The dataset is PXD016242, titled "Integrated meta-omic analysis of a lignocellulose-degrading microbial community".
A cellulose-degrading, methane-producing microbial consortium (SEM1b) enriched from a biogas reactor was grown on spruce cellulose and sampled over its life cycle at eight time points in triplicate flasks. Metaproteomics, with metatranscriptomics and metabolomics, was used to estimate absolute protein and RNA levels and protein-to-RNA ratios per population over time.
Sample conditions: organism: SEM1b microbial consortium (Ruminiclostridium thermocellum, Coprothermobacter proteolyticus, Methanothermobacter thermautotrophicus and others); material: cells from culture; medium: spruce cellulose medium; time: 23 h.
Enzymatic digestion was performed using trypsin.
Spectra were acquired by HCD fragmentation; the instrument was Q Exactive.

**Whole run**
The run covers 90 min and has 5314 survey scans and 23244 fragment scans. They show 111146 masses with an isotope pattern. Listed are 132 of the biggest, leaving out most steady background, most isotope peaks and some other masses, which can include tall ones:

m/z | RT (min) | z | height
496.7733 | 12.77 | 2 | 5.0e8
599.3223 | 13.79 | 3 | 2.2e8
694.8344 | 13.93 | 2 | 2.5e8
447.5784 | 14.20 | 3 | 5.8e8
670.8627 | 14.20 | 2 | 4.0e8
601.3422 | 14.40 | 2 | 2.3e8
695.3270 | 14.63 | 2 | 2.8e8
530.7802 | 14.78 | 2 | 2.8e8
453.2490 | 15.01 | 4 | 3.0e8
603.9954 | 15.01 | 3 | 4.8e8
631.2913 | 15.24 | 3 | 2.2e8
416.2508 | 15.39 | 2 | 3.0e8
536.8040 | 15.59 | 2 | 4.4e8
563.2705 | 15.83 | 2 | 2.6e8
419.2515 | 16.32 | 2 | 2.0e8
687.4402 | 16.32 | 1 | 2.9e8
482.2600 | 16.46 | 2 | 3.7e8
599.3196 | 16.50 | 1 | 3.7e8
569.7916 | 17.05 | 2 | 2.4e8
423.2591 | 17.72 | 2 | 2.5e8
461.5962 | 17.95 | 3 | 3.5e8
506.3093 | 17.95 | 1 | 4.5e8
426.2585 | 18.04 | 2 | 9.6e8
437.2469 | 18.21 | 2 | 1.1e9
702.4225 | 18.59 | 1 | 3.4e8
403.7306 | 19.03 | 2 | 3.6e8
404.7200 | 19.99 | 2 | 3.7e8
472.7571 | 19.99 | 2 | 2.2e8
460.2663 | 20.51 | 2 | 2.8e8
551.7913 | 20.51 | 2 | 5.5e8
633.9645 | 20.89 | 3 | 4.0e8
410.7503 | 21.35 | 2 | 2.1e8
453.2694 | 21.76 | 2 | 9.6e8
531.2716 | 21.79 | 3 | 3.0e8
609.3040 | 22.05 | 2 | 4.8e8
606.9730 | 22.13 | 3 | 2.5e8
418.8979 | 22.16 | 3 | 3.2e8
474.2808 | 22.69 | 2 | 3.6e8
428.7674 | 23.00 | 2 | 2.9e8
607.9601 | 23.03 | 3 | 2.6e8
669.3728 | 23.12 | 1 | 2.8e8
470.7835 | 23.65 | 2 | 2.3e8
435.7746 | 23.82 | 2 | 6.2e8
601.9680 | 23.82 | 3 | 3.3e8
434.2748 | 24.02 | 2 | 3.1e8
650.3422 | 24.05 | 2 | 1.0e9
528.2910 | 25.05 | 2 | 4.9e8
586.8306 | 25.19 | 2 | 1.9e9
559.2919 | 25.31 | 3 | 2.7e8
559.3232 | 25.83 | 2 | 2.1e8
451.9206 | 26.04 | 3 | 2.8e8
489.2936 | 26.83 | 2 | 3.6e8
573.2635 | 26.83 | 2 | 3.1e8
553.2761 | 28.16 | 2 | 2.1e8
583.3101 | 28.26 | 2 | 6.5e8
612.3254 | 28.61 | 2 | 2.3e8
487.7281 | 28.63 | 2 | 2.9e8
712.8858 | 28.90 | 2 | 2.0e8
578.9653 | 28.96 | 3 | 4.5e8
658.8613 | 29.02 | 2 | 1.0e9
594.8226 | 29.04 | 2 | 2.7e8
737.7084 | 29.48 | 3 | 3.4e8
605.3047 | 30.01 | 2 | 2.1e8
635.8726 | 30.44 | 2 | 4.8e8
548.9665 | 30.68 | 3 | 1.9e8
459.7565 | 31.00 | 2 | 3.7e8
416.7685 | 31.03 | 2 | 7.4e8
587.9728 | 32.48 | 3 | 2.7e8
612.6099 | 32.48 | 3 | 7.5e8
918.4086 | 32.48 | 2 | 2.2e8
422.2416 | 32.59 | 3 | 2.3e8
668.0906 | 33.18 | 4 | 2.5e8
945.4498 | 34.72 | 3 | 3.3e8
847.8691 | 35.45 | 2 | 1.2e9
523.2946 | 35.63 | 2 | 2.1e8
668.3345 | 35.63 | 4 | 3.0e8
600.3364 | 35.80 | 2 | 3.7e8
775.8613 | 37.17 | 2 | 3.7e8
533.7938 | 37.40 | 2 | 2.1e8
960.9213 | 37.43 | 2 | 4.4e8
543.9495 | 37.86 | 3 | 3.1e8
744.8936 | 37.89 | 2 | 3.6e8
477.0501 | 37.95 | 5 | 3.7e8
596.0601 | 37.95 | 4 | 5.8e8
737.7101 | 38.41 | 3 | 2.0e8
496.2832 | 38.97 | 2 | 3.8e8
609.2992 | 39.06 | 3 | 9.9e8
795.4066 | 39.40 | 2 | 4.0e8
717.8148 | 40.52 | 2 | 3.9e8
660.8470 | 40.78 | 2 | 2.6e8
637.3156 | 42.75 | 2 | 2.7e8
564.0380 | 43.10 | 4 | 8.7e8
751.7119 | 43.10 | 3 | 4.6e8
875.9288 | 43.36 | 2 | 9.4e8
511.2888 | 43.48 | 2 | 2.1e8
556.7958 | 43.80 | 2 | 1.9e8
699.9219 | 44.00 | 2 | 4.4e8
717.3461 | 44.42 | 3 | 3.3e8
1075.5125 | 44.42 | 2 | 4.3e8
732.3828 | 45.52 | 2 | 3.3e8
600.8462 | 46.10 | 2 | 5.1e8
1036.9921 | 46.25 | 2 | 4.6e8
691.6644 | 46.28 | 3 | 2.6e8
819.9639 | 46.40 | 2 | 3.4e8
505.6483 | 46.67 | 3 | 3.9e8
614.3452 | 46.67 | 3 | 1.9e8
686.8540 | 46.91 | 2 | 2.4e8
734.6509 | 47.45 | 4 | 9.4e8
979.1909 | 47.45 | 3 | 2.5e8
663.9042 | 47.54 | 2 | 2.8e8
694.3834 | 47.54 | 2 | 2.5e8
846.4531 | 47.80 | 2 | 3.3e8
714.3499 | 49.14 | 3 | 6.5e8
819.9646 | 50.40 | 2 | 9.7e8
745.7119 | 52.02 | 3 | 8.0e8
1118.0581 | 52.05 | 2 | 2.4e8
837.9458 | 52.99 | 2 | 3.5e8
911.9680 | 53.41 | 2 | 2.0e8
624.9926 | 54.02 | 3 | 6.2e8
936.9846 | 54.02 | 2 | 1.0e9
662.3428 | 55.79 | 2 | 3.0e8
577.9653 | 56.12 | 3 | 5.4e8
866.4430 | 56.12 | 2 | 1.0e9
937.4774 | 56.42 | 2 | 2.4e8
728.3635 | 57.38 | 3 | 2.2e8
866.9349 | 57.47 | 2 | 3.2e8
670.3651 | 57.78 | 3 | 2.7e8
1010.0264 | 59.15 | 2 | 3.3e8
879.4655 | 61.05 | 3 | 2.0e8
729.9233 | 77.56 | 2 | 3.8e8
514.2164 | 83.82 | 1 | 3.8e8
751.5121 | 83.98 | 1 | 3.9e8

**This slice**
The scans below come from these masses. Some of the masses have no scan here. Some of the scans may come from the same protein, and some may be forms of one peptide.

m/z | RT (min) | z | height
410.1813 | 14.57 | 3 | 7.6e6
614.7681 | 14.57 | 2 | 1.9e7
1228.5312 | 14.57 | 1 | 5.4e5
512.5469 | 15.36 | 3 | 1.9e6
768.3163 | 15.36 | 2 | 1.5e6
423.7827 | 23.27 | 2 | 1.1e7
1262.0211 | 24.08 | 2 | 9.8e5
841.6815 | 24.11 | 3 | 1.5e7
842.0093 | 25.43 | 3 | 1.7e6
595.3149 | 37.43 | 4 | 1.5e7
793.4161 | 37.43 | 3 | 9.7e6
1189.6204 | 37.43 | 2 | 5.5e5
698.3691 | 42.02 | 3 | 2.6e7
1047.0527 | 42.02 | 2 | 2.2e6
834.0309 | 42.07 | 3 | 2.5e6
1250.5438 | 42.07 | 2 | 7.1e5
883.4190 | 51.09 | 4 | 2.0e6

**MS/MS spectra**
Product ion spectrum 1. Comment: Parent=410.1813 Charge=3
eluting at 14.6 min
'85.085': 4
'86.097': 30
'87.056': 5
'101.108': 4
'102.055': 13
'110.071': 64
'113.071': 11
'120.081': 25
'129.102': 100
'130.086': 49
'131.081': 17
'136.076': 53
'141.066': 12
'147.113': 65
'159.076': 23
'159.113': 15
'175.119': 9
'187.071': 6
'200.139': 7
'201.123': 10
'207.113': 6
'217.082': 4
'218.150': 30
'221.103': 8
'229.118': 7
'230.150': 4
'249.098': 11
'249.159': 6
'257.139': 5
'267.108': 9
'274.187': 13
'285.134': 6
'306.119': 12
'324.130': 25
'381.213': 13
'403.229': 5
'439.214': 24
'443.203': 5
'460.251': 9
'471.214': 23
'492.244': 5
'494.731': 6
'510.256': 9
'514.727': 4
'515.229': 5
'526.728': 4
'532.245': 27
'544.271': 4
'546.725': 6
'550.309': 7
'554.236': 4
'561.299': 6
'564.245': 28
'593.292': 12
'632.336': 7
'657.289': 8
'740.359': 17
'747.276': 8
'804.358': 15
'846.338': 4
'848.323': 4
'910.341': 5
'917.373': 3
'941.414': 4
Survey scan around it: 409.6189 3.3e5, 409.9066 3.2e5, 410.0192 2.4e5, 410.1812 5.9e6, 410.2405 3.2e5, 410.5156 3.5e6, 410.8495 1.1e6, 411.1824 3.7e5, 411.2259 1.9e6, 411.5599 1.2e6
Possible peptides:
- TGEHFM[Oxidation]EYAK | 0.99
Ions assigned:
'85.085': 4 [?]
'86.097': 30 [?]
'87.056': 5 [?]
'101.108': 4 [imm. K]
'102.055': 13 [imm. E]
'110.071': 64 [imm. H]
'113.071': 11 [?]
'120.081': 25 [imm. F]
'129.102': 100 [y1-18]
'130.086': 49 [y1-17]
'131.081': 17 [a2]
'136.076': 53 [imm. Y]
'141.066': 12 [b2-18]
'147.113': 65 [y1]
'159.076': 23 [b2]
'159.113': 15 [?]
'175.119': 9 [?]
'187.071': 6 [GE internal]
'200.139': 7 [y2-18]
'201.123': 10 [y2-17]
'207.113': 6 [?]
'217.082': 4 [?]
'218.150': 30 [y2]
'221.103': 8 [?]
'229.118': 7 [?]
'230.150': 4 [?]
'249.098': 11 [EH-18 internal]
'249.159': 6 [?]
'257.139': 5 [HF-28 internal]
'267.108': 9 [EH internal]
'274.187': 13 [?]
'285.134': 6 [HF internal]
'306.119': 12 [GEH-18 internal]
'324.130': 25 [GEH internal]
'381.213': 13 [y3]
'403.229': 5 [?]
'439.214': 24 [y7-64^2+]
'443.203': 5 [?]
'460.251': 9 [?]
'471.214': 23 [y7^2+]
'492.244': 5 [y4-18]
'494.731': 6 [?]
'510.256': 9 [y4]
'514.727': 4 [?]
'515.229': 5 [?]
'526.728': 4 [y8-18^2+]
'532.245': 27 [y9-64^2+]
'544.271': 4 [?]
'546.725': 6 [?]
'550.309': 7 [?]
'554.236': 4 [b5-18]
'561.299': 6 [?]
'564.245': 28 [y9^2+]
'593.292': 12 [y5-64]
'632.336': 7 [?]
'657.289': 8 [y5]
'740.359': 17 [y6-64]
'747.276': 8 [?]
'804.358': 15 [y6]
'846.338': 4 [?]
'848.323': 4 [b7]
'910.341': 5 [?]
'917.373': 3 [?]
'941.414': 4 [y7]

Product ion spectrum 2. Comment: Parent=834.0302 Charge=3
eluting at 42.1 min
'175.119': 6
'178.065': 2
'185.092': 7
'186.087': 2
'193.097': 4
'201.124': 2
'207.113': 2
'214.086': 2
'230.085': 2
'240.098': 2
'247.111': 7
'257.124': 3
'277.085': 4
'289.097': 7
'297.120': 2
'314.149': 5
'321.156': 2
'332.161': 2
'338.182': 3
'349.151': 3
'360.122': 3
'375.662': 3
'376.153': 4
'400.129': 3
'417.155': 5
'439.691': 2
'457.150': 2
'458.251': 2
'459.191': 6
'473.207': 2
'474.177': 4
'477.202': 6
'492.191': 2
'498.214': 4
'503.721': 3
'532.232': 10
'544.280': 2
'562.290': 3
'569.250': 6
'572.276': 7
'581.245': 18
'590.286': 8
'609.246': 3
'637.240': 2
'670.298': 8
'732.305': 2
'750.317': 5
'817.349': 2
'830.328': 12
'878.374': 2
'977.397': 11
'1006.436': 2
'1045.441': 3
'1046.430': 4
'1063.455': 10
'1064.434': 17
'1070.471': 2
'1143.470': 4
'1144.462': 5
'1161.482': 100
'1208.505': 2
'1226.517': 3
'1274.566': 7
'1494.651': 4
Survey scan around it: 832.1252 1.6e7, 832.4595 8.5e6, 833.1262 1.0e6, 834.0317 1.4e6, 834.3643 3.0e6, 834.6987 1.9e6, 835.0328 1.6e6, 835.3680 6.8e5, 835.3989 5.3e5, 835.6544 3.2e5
Possible peptides:
- VM[Oxidation]ETIC[Carbamidomethyl]QQGYIPSFC[Carbamidomethyl]TAC[Carbamidomethyl]YR | 0.99
Ions assigned:
'175.119': 6 [y1]
'178.065': 2 [?]
'185.092': 7 [PS internal]
'186.087': 2 [QG internal]
'193.097': 4 [?]
'201.124': 2 [?]
'207.113': 2 [?]
'214.086': 2 [?]
'230.085': 2 [?]
'240.098': 2 [?]
'247.111': 7 [b2]
'257.124': 3 [QQ internal]
'277.085': 4 [M[Oxidation]E internal]
'289.097': 7 [C[Carbamidomethyl]Q internal]
'297.120': 2 [?]
'314.149': 5 [PSF-18 internal]
'321.156': 2 [y2-17]
'332.161': 2 [PSF internal]
'338.182': 3 [y2]
'349.151': 3 [QGY internal]
'360.122': 3 [?]
'375.662': 3 [?]
'376.153': 4 [b3]
'400.129': 3 [?]
'417.155': 5 [C[Carbamidomethyl]QQ internal]
'439.691': 2 [?]
'457.150': 2 [?]
'458.251': 2 [?]
'459.191': 6 [b4-18]
'473.207': 2 [?]
'474.177': 4 [C[Carbamidomethyl]QQG internal]
'477.202': 6 [b4]
'492.191': 2 [PSFC[Carbamidomethyl] internal]
'498.214': 4 [y3]
'503.721': 3 [?]
'532.232': 10 [?]
'544.280': 2 [?]
'562.290': 3 [a5]
'569.250': 6 [y4]
'572.276': 7 [b5-18]
'581.245': 18 [y9^2+]
'590.286': 8 [b5]
'609.246': 3 [?]
'637.240': 2 [?]
'670.298': 8 [y5]
'732.305': 2 [b6-18]
'750.317': 5 [b6]
'817.349': 2 [?]
'830.328': 12 [y6]
'878.374': 2 [b7]
'977.397': 11 [y7]
'1006.436': 2 [b8]
'1045.441': 3 [b9-18]
'1046.430': 4 [b9-17]
'1063.455': 10 [b9]
'1064.434': 17 [y8]
'1070.471': 2 [?]
'1143.470': 4 [y9-18]
'1144.462': 5 [y9-17]
'1161.482': 100 [y9]
'1208.505': 2 [b10-18]
'1226.517': 3 [b10]
'1274.566': 7 [y10]
'1494.651': 4 [y12]

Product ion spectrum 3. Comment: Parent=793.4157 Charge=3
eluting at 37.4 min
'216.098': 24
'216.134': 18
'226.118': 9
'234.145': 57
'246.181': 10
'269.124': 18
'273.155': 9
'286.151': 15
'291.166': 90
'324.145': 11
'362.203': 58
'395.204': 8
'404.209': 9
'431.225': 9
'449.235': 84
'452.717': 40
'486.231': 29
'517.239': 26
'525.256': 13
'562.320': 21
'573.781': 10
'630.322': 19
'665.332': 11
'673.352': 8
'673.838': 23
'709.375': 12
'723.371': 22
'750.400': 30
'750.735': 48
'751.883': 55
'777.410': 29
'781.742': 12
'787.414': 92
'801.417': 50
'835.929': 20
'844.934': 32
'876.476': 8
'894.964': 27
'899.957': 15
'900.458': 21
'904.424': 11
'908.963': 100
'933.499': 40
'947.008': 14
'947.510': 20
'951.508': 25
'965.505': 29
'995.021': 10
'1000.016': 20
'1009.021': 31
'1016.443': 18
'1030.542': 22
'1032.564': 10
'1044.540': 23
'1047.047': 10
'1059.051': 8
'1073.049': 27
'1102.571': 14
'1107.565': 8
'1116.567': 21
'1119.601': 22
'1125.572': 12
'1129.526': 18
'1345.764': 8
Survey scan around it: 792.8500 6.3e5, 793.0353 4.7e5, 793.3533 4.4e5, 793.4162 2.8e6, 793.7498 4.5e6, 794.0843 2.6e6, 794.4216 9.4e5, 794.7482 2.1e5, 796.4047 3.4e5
Possible peptides:
- ERAEFRDELLSVGVSQISAGSK | 0.99
Ions assigned:
'216.098': 24 [SQ internal]
'216.134': 18 [y2-18]
'226.118': 9 [?]
'234.145': 57 [y2]
'246.181': 10 [?]
'269.124': 18 [b2-17]
'273.155': 9 [y3-18]
'286.151': 15 [b2]
'291.166': 90 [y3]
'324.145': 11 [?]
'362.203': 58 [y4]
'395.204': 8 [b6^2+]
'404.209': 9 [?]
'431.225': 9 [y5-18]
'449.235': 84 [y5]
'452.717': 40 [b7^2+]
'486.231': 29 [b4]
'517.239': 26 [b8^2+]
'525.256': 13 [?]
'562.320': 21 [y6]
'573.781': 10 [b9^2+]
'630.322': 19 [b10^2+]
'665.332': 11 [b11-17^2+]
'673.352': 8 [y7-17]
'673.838': 23 [b11^2+]
'709.375': 12 [?]
'723.371': 22 [b12^2+]
'750.400': 30 [y21^3+]
'750.735': 48 [y21^3+ isotope]
'751.883': 55 [b13^2+]
'777.410': 29 [y8]
'781.742': 12 [?]
'787.414': 92 [p-18^3+]
'801.417': 50 [b14^2+]
'835.929': 20 [b15-18^2+]
'844.934': 32 [b15^2+]
'876.476': 8 [y9]
'894.964': 27 [?]
'899.957': 15 [b16-18^2+]
'900.458': 21 [b16-17^2+]
'904.424': 11 [b7]
'908.963': 100 [b16^2+]
'933.499': 40 [y10]
'947.008': 14 [y18^2+]
'947.510': 20 [y18^2+ isotope]
'951.508': 25 [?]
'965.505': 29 [b17^2+]
'995.021': 10 [?]
'1000.016': 20 [b18-18^2+]
'1009.021': 31 [b18^2+]
'1016.443': 18 [b8-17]
'1030.542': 22 [?]
'1032.564': 10 [y11]
'1044.540': 23 [b19^2+]
'1047.047': 10 [y20^2+]
'1059.051': 8 [?]
'1073.049': 27 [b20^2+]
'1102.571': 14 [y12-17]
'1107.565': 8 [b21-18^2+]
'1116.567': 21 [b21^2+]
'1119.601': 22 [y12]
'1125.572': 12 [?]
'1129.526': 18 [b9-17]
'1345.764': 8 [y14]

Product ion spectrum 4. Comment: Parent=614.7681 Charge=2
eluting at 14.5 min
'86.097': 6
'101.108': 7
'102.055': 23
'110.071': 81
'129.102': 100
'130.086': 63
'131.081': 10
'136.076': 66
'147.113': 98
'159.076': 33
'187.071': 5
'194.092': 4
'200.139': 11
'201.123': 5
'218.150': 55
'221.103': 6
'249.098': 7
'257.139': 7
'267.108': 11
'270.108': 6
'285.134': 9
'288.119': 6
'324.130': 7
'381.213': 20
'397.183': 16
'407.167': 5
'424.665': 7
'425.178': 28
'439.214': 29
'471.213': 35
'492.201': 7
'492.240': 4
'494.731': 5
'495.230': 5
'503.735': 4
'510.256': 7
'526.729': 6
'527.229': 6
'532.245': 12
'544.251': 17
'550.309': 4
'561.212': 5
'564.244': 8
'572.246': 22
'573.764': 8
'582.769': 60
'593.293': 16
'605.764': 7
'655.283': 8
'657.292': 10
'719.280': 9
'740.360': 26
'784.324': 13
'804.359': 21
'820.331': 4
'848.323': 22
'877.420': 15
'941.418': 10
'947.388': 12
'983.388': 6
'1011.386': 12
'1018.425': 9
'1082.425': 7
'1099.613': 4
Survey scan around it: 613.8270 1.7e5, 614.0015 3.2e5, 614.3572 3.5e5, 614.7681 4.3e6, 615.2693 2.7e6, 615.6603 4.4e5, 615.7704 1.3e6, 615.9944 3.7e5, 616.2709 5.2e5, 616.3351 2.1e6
The same neutral mass as scan 1, at another charge and at about the same time. Shared peaks include scan 1's y2, y3, y4, y5, y6, y7, y7^2+ and y9^2+.
Possible peptides:
- TGEHFM[Oxidation]EYAK | 0.99
Ions assigned:
'86.097': 6 [?]
'101.108': 7 [imm. K]
'102.055': 23 [imm. E]
'110.071': 81 [imm. H]
'129.102': 100 [y1-18]
'130.086': 63 [y1-17]
'131.081': 10 [a2]
'136.076': 66 [imm. Y]
'147.113': 98 [y1]
'159.076': 33 [b2]
'187.071': 5 [GE internal]
'194.092': 4 [?]
'200.139': 11 [y2-18]
'201.123': 5 [y2-17]
'218.150': 55 [y2]
'221.103': 6 [?]
'249.098': 7 [EH-18 internal]
'257.139': 7 [HF-28 internal]
'267.108': 11 [EH internal]
'270.108': 6 [b3-18]
'285.134': 9 [HF internal]
'288.119': 6 [b3]
'324.130': 7 [GEH internal]
'381.213': 20 [y3]
'397.183': 16 [a4]
'407.167': 5 [b4-18]
'424.665': 7 [b7^2+]
'425.178': 28 [b4]
'439.214': 29 [y7-64^2+]
'471.213': 35 [y7^2+]
'492.201': 7 [?]
'492.240': 4 [y4-18]
'494.731': 5 [?]
'495.230': 5 [?]
'503.735': 4 [?]
'510.256': 7 [y4]
'526.729': 6 [y8-18^2+]
'527.229': 6 [y8-18^2+ isotope]
'532.245': 12 [y9-64^2+]
'544.251': 17 [a5]
'550.309': 4 [?]
'561.212': 5 [EHFM[Oxidation] internal]
'564.244': 8 [y9^2+]
'572.246': 22 [b5]
'573.764': 8 [?]
'582.769': 60 [p-64^2+]
'593.293': 16 [y5-64]
'605.764': 7 [p-18^2+]
'655.283': 8 [b6-64]
'657.292': 10 [y5]
'719.280': 9 [b6]
'740.360': 26 [y6-64]
'784.324': 13 [b7-64]
'804.359': 21 [y6]
'820.331': 4 [a7]
'848.323': 22 [b7]
'877.420': 15 [y7-64]
'941.418': 10 [y7]
'947.388': 12 [b8-64]
'983.388': 6 [a8]
'1011.386': 12 [b8]
'1018.425': 9 [b9-64]
'1082.425': 7 [b9]
'1099.613': 4 [?]

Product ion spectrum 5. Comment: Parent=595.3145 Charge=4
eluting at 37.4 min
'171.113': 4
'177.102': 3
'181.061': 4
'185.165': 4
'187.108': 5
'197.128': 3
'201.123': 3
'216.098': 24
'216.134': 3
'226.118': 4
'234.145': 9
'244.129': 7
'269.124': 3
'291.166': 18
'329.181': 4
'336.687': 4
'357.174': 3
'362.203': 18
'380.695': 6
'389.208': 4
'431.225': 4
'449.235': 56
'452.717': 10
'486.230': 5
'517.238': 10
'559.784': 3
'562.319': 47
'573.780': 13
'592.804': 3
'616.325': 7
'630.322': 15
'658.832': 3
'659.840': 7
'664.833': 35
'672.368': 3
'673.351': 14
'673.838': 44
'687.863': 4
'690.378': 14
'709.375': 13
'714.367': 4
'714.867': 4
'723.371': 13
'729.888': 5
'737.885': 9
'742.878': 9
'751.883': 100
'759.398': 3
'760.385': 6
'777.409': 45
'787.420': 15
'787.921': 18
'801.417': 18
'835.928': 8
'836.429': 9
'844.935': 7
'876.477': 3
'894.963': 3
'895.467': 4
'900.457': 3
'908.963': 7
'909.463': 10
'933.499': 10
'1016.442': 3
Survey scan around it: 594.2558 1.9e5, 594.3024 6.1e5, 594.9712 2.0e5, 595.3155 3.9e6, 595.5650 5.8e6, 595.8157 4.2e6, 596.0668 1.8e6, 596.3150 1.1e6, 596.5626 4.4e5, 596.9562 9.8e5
Same neutral mass as scan 3, in a different charge state and at about the same time. Recurring here: that scan's y2, y3, y4, y5, y6, y8, y9 and y10.
Possible peptides:
- ERAEFRDELLSVGVSQISAGSK | 0.98
Ions assigned:
'171.113': 4 [?]
'177.102': 3 [?]
'181.061': 4 [?]
'185.165': 4 [?]
'187.108': 5 [SV internal]
'197.128': 3 [?]
'201.123': 3 [LS internal]
'216.098': 24 [SQ internal]
'216.134': 3 [y2-18]
'226.118': 4 [SVG-18 internal]
'234.145': 9 [y2]
'244.129': 7 [SVG internal]
'269.124': 3 [b2-17]
'291.166': 18 [y3]
'329.181': 4 [SQI internal]
'336.687': 4 [y7-18^2+]
'357.174': 3 [?]
'362.203': 18 [y4]
'380.695': 6 [y8-17^2+]
'389.208': 4 [y8^2+]
'431.225': 4 [y5-18]
'449.235': 56 [y5]
'452.717': 10 [b7^2+]
'486.230': 5 [b4]
'517.238': 10 [b8^2+]
'559.784': 3 [?]
'562.319': 47 [y6]
'573.780': 13 [b9^2+]
'592.804': 3 [?]
'616.325': 7 [?]
'630.322': 15 [b10^2+]
'658.832': 3 [?]
'659.840': 7 [?]
'664.833': 35 [b11-18^2+]
'672.368': 3 [y7-18]
'673.351': 14 [y7-17]
'673.838': 44 [b11^2+]
'687.863': 4 [?]
'690.378': 14 [y7]
'709.375': 13 [?]
'714.367': 4 [b12-18^2+]
'714.867': 4 [b12-18^2+ isotope]
'723.371': 13 [b12^2+]
'729.888': 5 [?]
'737.885': 9 [?]
'742.878': 9 [b13-18^2+]
'751.883': 100 [b13^2+]
'759.398': 3 [y8-18]
'760.385': 6 [y8-17]
'777.409': 45 [y8]
'787.420': 15 [?]
'787.921': 18 [?]
'801.417': 18 [b14^2+]
'835.928': 8 [b15-18^2+]
'836.429': 9 [b15-18^2+ isotope]
'844.935': 7 [b15^2+]
'876.477': 3 [y9]
'894.963': 3 [?]
'895.467': 4 [?]
'900.457': 3 [b16-17^2+]
'908.963': 7 [b16^2+]
'909.463': 10 [b16^2+ isotope]
'933.499': 10 [y10]
'1016.442': 3 [b8-17]

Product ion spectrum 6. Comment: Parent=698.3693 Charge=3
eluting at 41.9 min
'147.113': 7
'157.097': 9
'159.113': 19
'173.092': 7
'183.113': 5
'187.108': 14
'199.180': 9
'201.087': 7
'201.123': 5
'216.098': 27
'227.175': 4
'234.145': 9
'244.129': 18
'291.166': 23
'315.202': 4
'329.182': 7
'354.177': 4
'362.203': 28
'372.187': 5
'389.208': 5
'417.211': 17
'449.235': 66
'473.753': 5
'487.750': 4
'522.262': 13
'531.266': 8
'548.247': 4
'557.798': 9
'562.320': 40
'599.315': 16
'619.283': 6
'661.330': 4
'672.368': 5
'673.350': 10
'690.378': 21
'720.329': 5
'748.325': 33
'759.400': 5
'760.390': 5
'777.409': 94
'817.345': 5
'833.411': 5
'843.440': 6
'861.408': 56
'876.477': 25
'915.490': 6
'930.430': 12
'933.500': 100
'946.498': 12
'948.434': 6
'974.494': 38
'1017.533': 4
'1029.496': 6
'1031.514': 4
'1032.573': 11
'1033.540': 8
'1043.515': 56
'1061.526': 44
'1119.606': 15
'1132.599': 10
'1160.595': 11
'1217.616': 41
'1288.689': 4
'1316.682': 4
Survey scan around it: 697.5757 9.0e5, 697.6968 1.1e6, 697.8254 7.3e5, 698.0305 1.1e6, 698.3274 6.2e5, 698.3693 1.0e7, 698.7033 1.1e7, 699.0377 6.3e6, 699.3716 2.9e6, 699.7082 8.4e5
Relative to scan 3, the neutral mass is about 285.14 Da lighter. The peaks in common include scan 3's y4, y5, y6, y8, y9, y10, y11 and y12. Shifted by that mass, divided by the ion's charge: scan 3's b4 to 201.087 (b2 here), b7 to 619.283 (b5 here), b10^2+ to 487.750 (b8^2+ here), b11^2+ to 531.266 (b9^2+ here).
Possible peptides:
- AEFRDELLSVGVSQISAGSK | 0.99
Ions assigned:
'147.113': 7 [y1]
'157.097': 9 [VG internal]
'159.113': 19 [SV-28 internal]
'173.092': 7 [a2]
'183.113': 5 [LS-18 internal]
'187.108': 14 [SV internal]
'199.180': 9 [LL-28 internal]
'201.087': 7 [b2]
'201.123': 5 [LS internal]
'216.098': 27 [SQ internal]
'227.175': 4 [LL internal]
'234.145': 9 [y2]
'244.129': 18 [SVG internal]
'291.166': 23 [y3]
'315.202': 4 [?]
'329.182': 7 [SQI internal]
'354.177': 4 [?]
'362.203': 28 [y4]
'372.187': 5 [GVSQ internal]
'389.208': 5 [y8^2+]
'417.211': 17 [?]
'449.235': 66 [y5]
'473.753': 5 [?]
'487.750': 4 [b8^2+]
'522.262': 13 [b9-18^2+]
'531.266': 8 [b9^2+]
'548.247': 4 [EFRD internal]
'557.798': 9 [?]
'562.320': 40 [y6]
'599.315': 16 [?]
'619.283': 6 [b5]
'661.330': 4 [?]
'672.368': 5 [y7-18]
'673.350': 10 [y7-17]
'690.378': 21 [y7]
'720.329': 5 [a6]
'748.325': 33 [b6]
'759.400': 5 [y8-18]
'760.390': 5 [y8-17]
'777.409': 94 [y8]
'817.345': 5 [?]
'833.411': 5 [a7]
'843.440': 6 [?]
'861.408': 56 [b7]
'876.477': 25 [y9]
'915.490': 6 [y10-18]
'930.430': 12 [?]
'933.500': 100 [y10]
'946.498': 12 [a8]
'948.434': 6 [?]
'974.494': 38 [b8]
'1017.533': 4 [?]
'1029.496': 6 [?]
'1031.514': 4 [?]
'1032.573': 11 [y11]
'1033.540': 8 [?]
'1043.515': 56 [b9-18]
'1061.526': 44 [b9]
'1119.606': 15 [y12]
'1132.599': 10 [a10]
'1160.595': 11 [b10]
'1217.616': 41 [b11]
'1288.689': 4 [a12]
'1316.682': 4 [b12]

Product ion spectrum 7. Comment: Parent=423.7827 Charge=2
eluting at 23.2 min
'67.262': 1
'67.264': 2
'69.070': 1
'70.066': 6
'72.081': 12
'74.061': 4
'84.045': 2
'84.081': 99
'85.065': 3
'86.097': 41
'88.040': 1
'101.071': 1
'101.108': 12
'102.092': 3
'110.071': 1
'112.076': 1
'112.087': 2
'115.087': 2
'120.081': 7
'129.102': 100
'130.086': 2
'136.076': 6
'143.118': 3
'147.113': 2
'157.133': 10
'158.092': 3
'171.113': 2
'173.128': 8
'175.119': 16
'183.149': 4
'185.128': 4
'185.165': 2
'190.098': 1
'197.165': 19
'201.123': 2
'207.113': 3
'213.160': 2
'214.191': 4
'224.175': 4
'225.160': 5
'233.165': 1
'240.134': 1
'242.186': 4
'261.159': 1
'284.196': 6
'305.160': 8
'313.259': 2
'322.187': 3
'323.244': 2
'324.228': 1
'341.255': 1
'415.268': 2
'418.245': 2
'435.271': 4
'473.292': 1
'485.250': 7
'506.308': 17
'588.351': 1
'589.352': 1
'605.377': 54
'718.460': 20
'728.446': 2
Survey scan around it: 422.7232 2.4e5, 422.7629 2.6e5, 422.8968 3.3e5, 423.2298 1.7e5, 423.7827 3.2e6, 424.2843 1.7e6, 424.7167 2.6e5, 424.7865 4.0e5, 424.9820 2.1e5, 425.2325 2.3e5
Possible peptides:
- KIVAIFR | 0.99
Ions assigned:
'67.262': 1 [?]
'67.264': 2 [?]
'69.070': 1 [?]
'70.066': 6 [?]
'72.081': 12 [imm. V]
'74.061': 4 [?]
'84.045': 2 [?]
'84.081': 99 [imm. K-17]
'85.065': 3 [?]
'86.097': 41 [imm. L/I]
'88.040': 1 [?]
'101.071': 1 [?]
'101.108': 12 [a1]
'102.092': 3 [?]
'110.071': 1 [?]
'112.076': 1 [?]
'112.087': 2 [imm. R-17]
'115.087': 2 [?]
'120.081': 7 [imm. F]
'129.102': 100 [?]
'130.086': 2 [?]
'136.076': 6 [?]
'143.118': 3 [VA-28 internal]
'147.113': 2 [?]
'157.133': 10 [AI-28 internal]
'158.092': 3 [y1-17]
'171.113': 2 [VA internal]
'173.128': 8 [?]
'175.119': 16 [y1]
'183.149': 4 [?]
'185.128': 4 [AI internal]
'185.165': 2 [IV-28 internal]
'190.098': 1 [?]
'197.165': 19 [?]
'201.123': 2 [?]
'207.113': 3 [?]
'213.160': 2 [IV internal]
'214.191': 4 [a2]
'224.175': 4 [b2-18]
'225.160': 5 [b2-17]
'233.165': 1 [IF-28 internal]
'240.134': 1 [?]
'242.186': 4 [b2]
'261.159': 1 [IF internal]
'284.196': 6 [IVA internal]
'305.160': 8 [y2-17]
'313.259': 2 [a3]
'322.187': 3 [y2]
'323.244': 2 [b3-18]
'324.228': 1 [b3-17]
'341.255': 1 [b3]
'415.268': 2 [p-17^2+]
'418.245': 2 [y3-17]
'435.271': 4 [y3]
'473.292': 1 [?]
'485.250': 7 [?]
'506.308': 17 [y4]
'588.351': 1 [y5-17]
'589.352': 1 [?]
'605.377': 54 [y5]
'718.460': 20 [y6]
'728.446': 2 [?]

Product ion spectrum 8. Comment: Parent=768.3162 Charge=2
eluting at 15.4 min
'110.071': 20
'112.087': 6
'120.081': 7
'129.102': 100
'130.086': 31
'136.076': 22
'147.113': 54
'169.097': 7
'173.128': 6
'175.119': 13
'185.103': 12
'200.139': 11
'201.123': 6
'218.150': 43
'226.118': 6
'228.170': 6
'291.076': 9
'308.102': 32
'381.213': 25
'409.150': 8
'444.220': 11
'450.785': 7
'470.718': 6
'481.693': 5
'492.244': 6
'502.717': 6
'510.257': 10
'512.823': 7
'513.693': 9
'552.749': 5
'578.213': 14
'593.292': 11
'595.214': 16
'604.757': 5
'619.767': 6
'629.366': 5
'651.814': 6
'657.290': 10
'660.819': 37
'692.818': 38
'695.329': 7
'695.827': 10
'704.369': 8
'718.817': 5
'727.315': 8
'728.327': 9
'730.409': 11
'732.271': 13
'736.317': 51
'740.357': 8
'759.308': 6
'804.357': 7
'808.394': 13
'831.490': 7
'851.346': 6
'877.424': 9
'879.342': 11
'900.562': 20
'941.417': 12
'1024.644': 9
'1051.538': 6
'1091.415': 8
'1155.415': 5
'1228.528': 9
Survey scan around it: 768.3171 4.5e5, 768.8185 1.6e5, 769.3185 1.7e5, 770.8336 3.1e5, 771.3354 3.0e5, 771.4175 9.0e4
Relative to scan 1, this peptide measures about 307.10 Da heavier. Shared peaks include scan 1's y1, y2, y3, y4, y5, y6 and y7. Shifted by that mass: scan 1's b7 to 1155.415 (b9 here).
Possible peptides:
- C[Trioxidation]RTGEHFM[Oxidation]EYAK | 0.90
Ions assigned:
'110.071': 20 [imm. H]
'112.087': 6 [imm. R-17]
'120.081': 7 [imm. F]
'129.102': 100 [y1-18]
'130.086': 31 [y1-17]
'136.076': 22 [imm. Y]
'147.113': 54 [y1]
'169.097': 7 [?]
'173.128': 6 [?]
'175.119': 13 [?]
'185.103': 12 [?]
'200.139': 11 [y2-18]
'201.123': 6 [y2-17]
'218.150': 43 [y2]
'226.118': 6 [?]
'228.170': 6 [?]
'291.076': 9 [b2-17]
'308.102': 32 [b2]
'381.213': 25 [y3]
'409.150': 8 [b3]
'444.220': 11 [RTGE internal]
'450.785': 7 [?]
'470.718': 6 [?]
'481.693': 5 [?]
'492.244': 6 [y4-18]
'502.717': 6 [?]
'510.257': 10 [y4]
'512.823': 7 [?]
'513.693': 9 [b8^2+]
'552.749': 5 [?]
'578.213': 14 [b9^2+]
'593.292': 11 [y5-64]
'595.214': 16 [b5]
'604.757': 5 [?]
'619.767': 6 [?]
'629.366': 5 [?]
'651.814': 6 [?]
'657.290': 10 [y5]
'660.819': 37 [y11-64^2+]
'692.818': 38 [y11^2+]
'695.329': 7 [?]
'695.827': 10 [?]
'704.369': 8 [?]
'718.817': 5 [?]
'727.315': 8 [?]
'728.327': 9 [?]
'730.409': 11 [?]
'732.271': 13 [b6]
'736.317': 51 [p-64^2+]
'740.357': 8 [y6-64]
'759.308': 6 [p-18^2+]
'804.357': 7 [y6]
'808.394': 13 [?]
'831.490': 7 [?]
'851.346': 6 [a7]
'877.424': 9 [y7-64]
'879.342': 11 [b7]
'900.562': 20 [?]
'941.417': 12 [y7]
'1024.644': 9 [?]
'1051.538': 6 [?]
'1091.415': 8 [b9-64]
'1155.415': 5 [b9]
'1228.528': 9 [y10]

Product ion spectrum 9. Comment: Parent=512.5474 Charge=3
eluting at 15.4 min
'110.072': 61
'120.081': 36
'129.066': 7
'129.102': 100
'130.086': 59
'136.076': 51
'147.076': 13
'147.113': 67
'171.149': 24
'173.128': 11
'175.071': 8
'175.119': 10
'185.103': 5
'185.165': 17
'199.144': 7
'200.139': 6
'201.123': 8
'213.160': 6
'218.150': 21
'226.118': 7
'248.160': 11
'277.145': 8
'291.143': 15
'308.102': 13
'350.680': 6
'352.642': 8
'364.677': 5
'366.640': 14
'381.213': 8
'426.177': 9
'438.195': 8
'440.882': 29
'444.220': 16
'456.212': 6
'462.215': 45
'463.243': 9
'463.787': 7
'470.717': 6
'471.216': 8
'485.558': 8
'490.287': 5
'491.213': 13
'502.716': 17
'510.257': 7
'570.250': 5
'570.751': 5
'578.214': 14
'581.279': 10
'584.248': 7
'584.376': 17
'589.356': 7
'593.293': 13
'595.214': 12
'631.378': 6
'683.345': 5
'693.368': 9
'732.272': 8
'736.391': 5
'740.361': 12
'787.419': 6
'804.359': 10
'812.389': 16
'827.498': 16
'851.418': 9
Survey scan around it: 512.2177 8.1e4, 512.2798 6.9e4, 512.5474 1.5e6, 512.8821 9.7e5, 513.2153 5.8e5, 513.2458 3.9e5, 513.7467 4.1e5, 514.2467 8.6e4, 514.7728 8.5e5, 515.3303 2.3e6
Same neutral mass as scan 8, at another charge and at about the same time. Recurring here: scan 8's b5, b6, b9^2+, y1, y2, y3, y4 and y6.
Possible peptides:
- C[Trioxidation]RTGEHFM[Oxidation]EYAK | 0.85
Ions assigned:
'110.072': 61 [imm. H]
'120.081': 36 [imm. F]
'129.066': 7 [?]
'129.102': 100 [y1-18]
'130.086': 59 [y1-17]
'136.076': 51 [imm. Y]
'147.076': 13 [?]
'147.113': 67 [y1]
'171.149': 24 [?]
'173.128': 11 [?]
'175.071': 8 [?]
'175.119': 10 [?]
'185.103': 5 [?]
'185.165': 17 [?]
'199.144': 7 [?]
'200.139': 6 [y2-18]
'201.123': 8 [y2-17]
'213.160': 6 [?]
'218.150': 21 [y2]
'226.118': 7 [?]
'248.160': 11 [?]
'277.145': 8 [?]
'291.143': 15 [?]
'308.102': 13 [b2]
'350.680': 6 [?]
'352.642': 8 [?]
'364.677': 5 [?]
'366.640': 14 [b6^2+]
'381.213': 8 [y3]
'426.177': 9 [?]
'438.195': 8 [?]
'440.882': 29 [?]
'444.220': 16 [RTGE internal]
'456.212': 6 [?]
'462.215': 45 [y11^3+]
'463.243': 9 [?]
'463.787': 7 [?]
'470.717': 6 [?]
'471.216': 8 [y7^2+]
'485.558': 8 [?]
'490.287': 5 [?]
'491.213': 13 [p-64^3+]
'502.716': 17 [?]
'510.257': 7 [y4]
'570.250': 5 [?]
'570.751': 5 [?]
'578.214': 14 [b9^2+]
'581.279': 10 [?]
'584.248': 7 [?]
'584.376': 17 [?]
'589.356': 7 [?]
'593.293': 13 [y5-64]
'595.214': 12 [b5]
'631.378': 6 [?]
'683.345': 5 [?]
'693.368': 9 [?]
'732.272': 8 [b6]
'736.391': 5 [?]
'740.361': 12 [y6-64]
'787.419': 6 [?]
'804.359': 10 [y6]
'812.389': 16 [?]
'827.498': 16 [?]
'851.418': 9 [?]

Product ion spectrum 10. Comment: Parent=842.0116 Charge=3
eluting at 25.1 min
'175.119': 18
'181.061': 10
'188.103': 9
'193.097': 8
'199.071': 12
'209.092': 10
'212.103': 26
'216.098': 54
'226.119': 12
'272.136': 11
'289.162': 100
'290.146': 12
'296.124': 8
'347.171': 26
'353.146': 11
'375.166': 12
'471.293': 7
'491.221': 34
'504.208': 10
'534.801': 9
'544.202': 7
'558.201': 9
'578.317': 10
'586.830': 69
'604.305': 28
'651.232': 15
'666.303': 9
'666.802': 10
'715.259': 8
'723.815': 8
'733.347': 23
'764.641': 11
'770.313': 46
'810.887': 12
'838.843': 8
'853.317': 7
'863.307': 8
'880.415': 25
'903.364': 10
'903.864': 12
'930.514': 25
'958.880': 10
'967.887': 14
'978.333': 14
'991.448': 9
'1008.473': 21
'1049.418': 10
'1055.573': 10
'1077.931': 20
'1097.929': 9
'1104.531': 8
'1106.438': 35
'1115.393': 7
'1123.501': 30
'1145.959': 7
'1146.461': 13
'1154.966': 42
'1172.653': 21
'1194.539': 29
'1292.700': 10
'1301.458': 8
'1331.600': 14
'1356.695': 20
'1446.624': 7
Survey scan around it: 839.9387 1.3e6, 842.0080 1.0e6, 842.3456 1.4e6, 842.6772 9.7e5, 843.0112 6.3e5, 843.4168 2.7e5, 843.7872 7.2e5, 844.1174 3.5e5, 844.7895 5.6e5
Possible peptides:
- TNPGGYQ[Deamidated]EDDDHADQFEISDNR | 0.98
Ions assigned:
'175.119': 18 [y1]
'181.061': 10 [?]
'188.103': 9 [a2]
'193.097': 8 [?]
'199.071': 12 [b2-17]
'209.092': 10 [?]
'212.103': 26 [NP internal]
'216.098': 54 [b2]
'226.119': 12 [?]
'272.136': 11 [y2-17]
'289.162': 100 [y2]
'290.146': 12 [?]
'296.124': 8 [b3-17]
'347.171': 26 [?]
'353.146': 11 [b4-17]
'375.166': 12 [PGGY internal]
'471.293': 7 [?]
'491.221': 34 [y4]
'504.208': 10 [PGGYQ[Deamidated] internal]
'534.801': 9 [?]
'544.202': 7 [?]
'558.201': 9 [?]
'578.317': 10 [?]
'586.830': 69 [?]
'604.305': 28 [y5]
'651.232': 15 [?]
'666.303': 9 [y11^2+]
'666.802': 10 [y11^2+ isotope]
'715.259': 8 [?]
'723.815': 8 [y12^2+]
'733.347': 23 [y6]
'764.641': 11 [?]
'770.313': 46 [y20^3+]
'810.887': 12 [?]
'838.843': 8 [y14^2+]
'853.317': 7 [?]
'863.307': 8 [?]
'880.415': 25 [y7]
'903.364': 10 [y15^2+]
'903.864': 12 [y15^2+ isotope]
'930.514': 25 [?]
'958.880': 10 [y16-18^2+]
'967.887': 14 [y16^2+]
'978.333': 14 [?]
'991.448': 9 [y8-17]
'1008.473': 21 [y8]
'1049.418': 10 [y17^2+]
'1055.573': 10 [?]
'1077.931': 20 [y18^2+]
'1097.929': 9 [y19-17^2+]
'1104.531': 8 [?]
'1106.438': 35 [y19^2+]
'1115.393': 7 [?]
'1123.501': 30 [y9]
'1145.959': 7 [y20-18^2+]
'1146.461': 13 [y20-17^2+]
'1154.966': 42 [y20^2+]
'1172.653': 21 [?]
'1194.539': 29 [y10]
'1292.700': 10 [?]
'1301.458': 8 [?]
'1331.600': 14 [y11]
'1356.695': 20 [?]
'1446.624': 7 [y12]

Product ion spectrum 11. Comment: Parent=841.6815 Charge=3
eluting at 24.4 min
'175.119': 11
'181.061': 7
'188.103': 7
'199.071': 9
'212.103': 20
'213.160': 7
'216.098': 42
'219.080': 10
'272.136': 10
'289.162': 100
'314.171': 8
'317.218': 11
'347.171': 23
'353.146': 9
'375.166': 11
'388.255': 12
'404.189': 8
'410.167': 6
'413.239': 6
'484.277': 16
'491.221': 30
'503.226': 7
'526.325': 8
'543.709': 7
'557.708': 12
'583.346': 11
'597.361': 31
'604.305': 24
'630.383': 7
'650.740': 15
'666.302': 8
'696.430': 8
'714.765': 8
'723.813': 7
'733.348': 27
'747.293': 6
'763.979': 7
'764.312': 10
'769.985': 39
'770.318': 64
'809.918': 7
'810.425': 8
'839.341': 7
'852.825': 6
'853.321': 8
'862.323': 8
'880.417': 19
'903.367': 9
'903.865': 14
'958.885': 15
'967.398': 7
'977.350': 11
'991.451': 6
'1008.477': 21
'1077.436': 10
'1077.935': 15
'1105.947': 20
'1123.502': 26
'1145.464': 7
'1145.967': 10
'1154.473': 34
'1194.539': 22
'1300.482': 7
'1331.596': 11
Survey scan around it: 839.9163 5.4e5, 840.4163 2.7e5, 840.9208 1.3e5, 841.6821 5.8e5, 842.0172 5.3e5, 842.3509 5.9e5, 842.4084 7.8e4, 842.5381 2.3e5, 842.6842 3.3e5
Relative to scan 10, the neutral mass is about 0.99 Da lighter. The peaks in common include that scan's y7, y8, y9, y10, y11, y11^2+, y12^2+ and y15^2+. Shifted by that mass, divided by the ion's charge: that scan's y16^2+ to 967.398, y18^2+ to 1077.436, y19^2+ to 1105.947, y20^2+ to 1154.473, y20^3+ to 769.985.
Possible peptides:
- TNPGGYQEDDDHADQFEISDNR | 0.99
Ions assigned:
'175.119': 11 [y1]
'181.061': 7 [?]
'188.103': 7 [a2]
'199.071': 9 [b2-17]
'212.103': 20 [NP internal]
'213.160': 7 [?]
'216.098': 42 [b2]
'219.080': 10 [?]
'272.136': 10 [y2-17]
'289.162': 100 [y2]
'314.171': 8 [?]
'317.218': 11 [?]
'347.171': 23 [?]
'353.146': 9 [b4-17]
'375.166': 11 [PGGY internal]
'388.255': 12 [?]
'404.189': 8 [y3]
'410.167': 6 [b5-17]
'413.239': 6 [?]
'484.277': 16 [?]
'491.221': 30 [y4]
'503.226': 7 [PGGYQ internal]
'526.325': 8 [?]
'543.709': 7 [?]
'557.708': 12 [?]
'583.346': 11 [?]
'597.361': 31 [?]
'604.305': 24 [y5]
'630.383': 7 [?]
'650.740': 15 [?]
'666.302': 8 [y11^2+]
'696.430': 8 [?]
'714.765': 8 [?]
'723.813': 7 [y12^2+]
'733.348': 27 [y6]
'747.293': 6 [?]
'763.979': 7 [?]
'764.312': 10 [?]
'769.985': 39 [y20^3+]
'770.318': 64 [y20^3+ isotope]
'809.918': 7 [?]
'810.425': 8 [?]
'839.341': 7 [?]
'852.825': 6 [?]
'853.321': 8 [?]
'862.323': 8 [?]
'880.417': 19 [y7]
'903.367': 9 [y15^2+]
'903.865': 14 [y15^2+ isotope]
'958.885': 15 [y16-17^2+]
'967.398': 7 [y16^2+]
'977.350': 11 [?]
'991.451': 6 [y8-17]
'1008.477': 21 [y8]
'1077.436': 10 [y18^2+]
'1077.935': 15 [y18^2+ isotope]
'1105.947': 20 [y19^2+]
'1123.502': 26 [y9]
'1145.464': 7 [y20-18^2+]
'1145.967': 10 [y20-17^2+]
'1154.473': 34 [y20^2+]
'1194.539': 22 [y10]
'1300.482': 7 [?]
'1331.596': 11 [y11]

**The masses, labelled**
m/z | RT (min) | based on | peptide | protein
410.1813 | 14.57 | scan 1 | TGEHFM[Oxidation]EYAK | Biotin and thiamin synthesis associated (A3DD60)
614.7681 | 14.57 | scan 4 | TGEHFM[Oxidation]EYAK | Biotin and thiamin synthesis associated (A3DD60)
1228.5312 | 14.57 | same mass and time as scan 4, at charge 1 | TGEHFM[Oxidation]EYAK | Biotin and thiamin synthesis associated (A3DD60)
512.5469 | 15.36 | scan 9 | C[Trioxidation]RTGEHFM[Oxidation]EYAK | Biotin and thiamin synthesis associated (A3DD60)
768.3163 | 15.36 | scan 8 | C[Trioxidation]RTGEHFM[Oxidation]EYAK | Biotin and thiamin synthesis associated (A3DD60)
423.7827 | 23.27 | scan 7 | KIVAIFR | Biotin and thiamin synthesis associated (A3DD60)
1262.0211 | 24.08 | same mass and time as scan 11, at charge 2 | TNPGGYQEDDDHADQFEISDNR | Biotin and thiamin synthesis associated (A3DD60)
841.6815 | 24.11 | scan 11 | TNPGGYQEDDDHADQFEISDNR | Biotin and thiamin synthesis associated (A3DD60)
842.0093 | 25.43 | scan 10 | TNPGGYQ[Deamidated]EDDDHADQFEISDNR | Biotin and thiamin synthesis associated (A3DD60)
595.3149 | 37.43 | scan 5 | ERAEFRDELLSVGVSQISAGSK | Biotin and thiamin synthesis associated (A3DD60)
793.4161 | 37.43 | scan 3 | ERAEFRDELLSVGVSQISAGSK | Biotin and thiamin synthesis associated (A3DD60)
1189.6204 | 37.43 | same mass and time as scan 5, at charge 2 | ERAEFRDELLSVGVSQISAGSK | Biotin and thiamin synthesis associated (A3DD60)
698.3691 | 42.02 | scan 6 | AEFRDELLSVGVSQISAGSK | Biotin and thiamin synthesis associated (A3DD60)
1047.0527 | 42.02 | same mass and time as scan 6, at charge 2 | AEFRDELLSVGVSQISAGSK | Biotin and thiamin synthesis associated (A3DD60)
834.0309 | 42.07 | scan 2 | VM[Oxidation]ETIC[Carbamidomethyl]QQGYIPSFC[Carbamidomethyl]TAC[Carbamidomethyl]YR | Biotin and thiamin synthesis associated (A3DD60)
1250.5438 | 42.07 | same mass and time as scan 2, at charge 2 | VM[Oxidation]ETIC[Carbamidomethyl]QQGYIPSFC[Carbamidomethyl]TAC[Carbamidomethyl]YR | Biotin and thiamin synthesis associated (A3DD60)
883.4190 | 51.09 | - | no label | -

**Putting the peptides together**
- Scans 1, 2, 3, 4, 5, 6, 7, 8, 9, 10 and 11: 7 peptides of Biotin and thiamin synthesis associated (Cthe_0654, A3DD60, Acetivibrio thermocellus). These scans cover residues 290-296, 310-353, 358-377 and 379-390 of its 458 residues.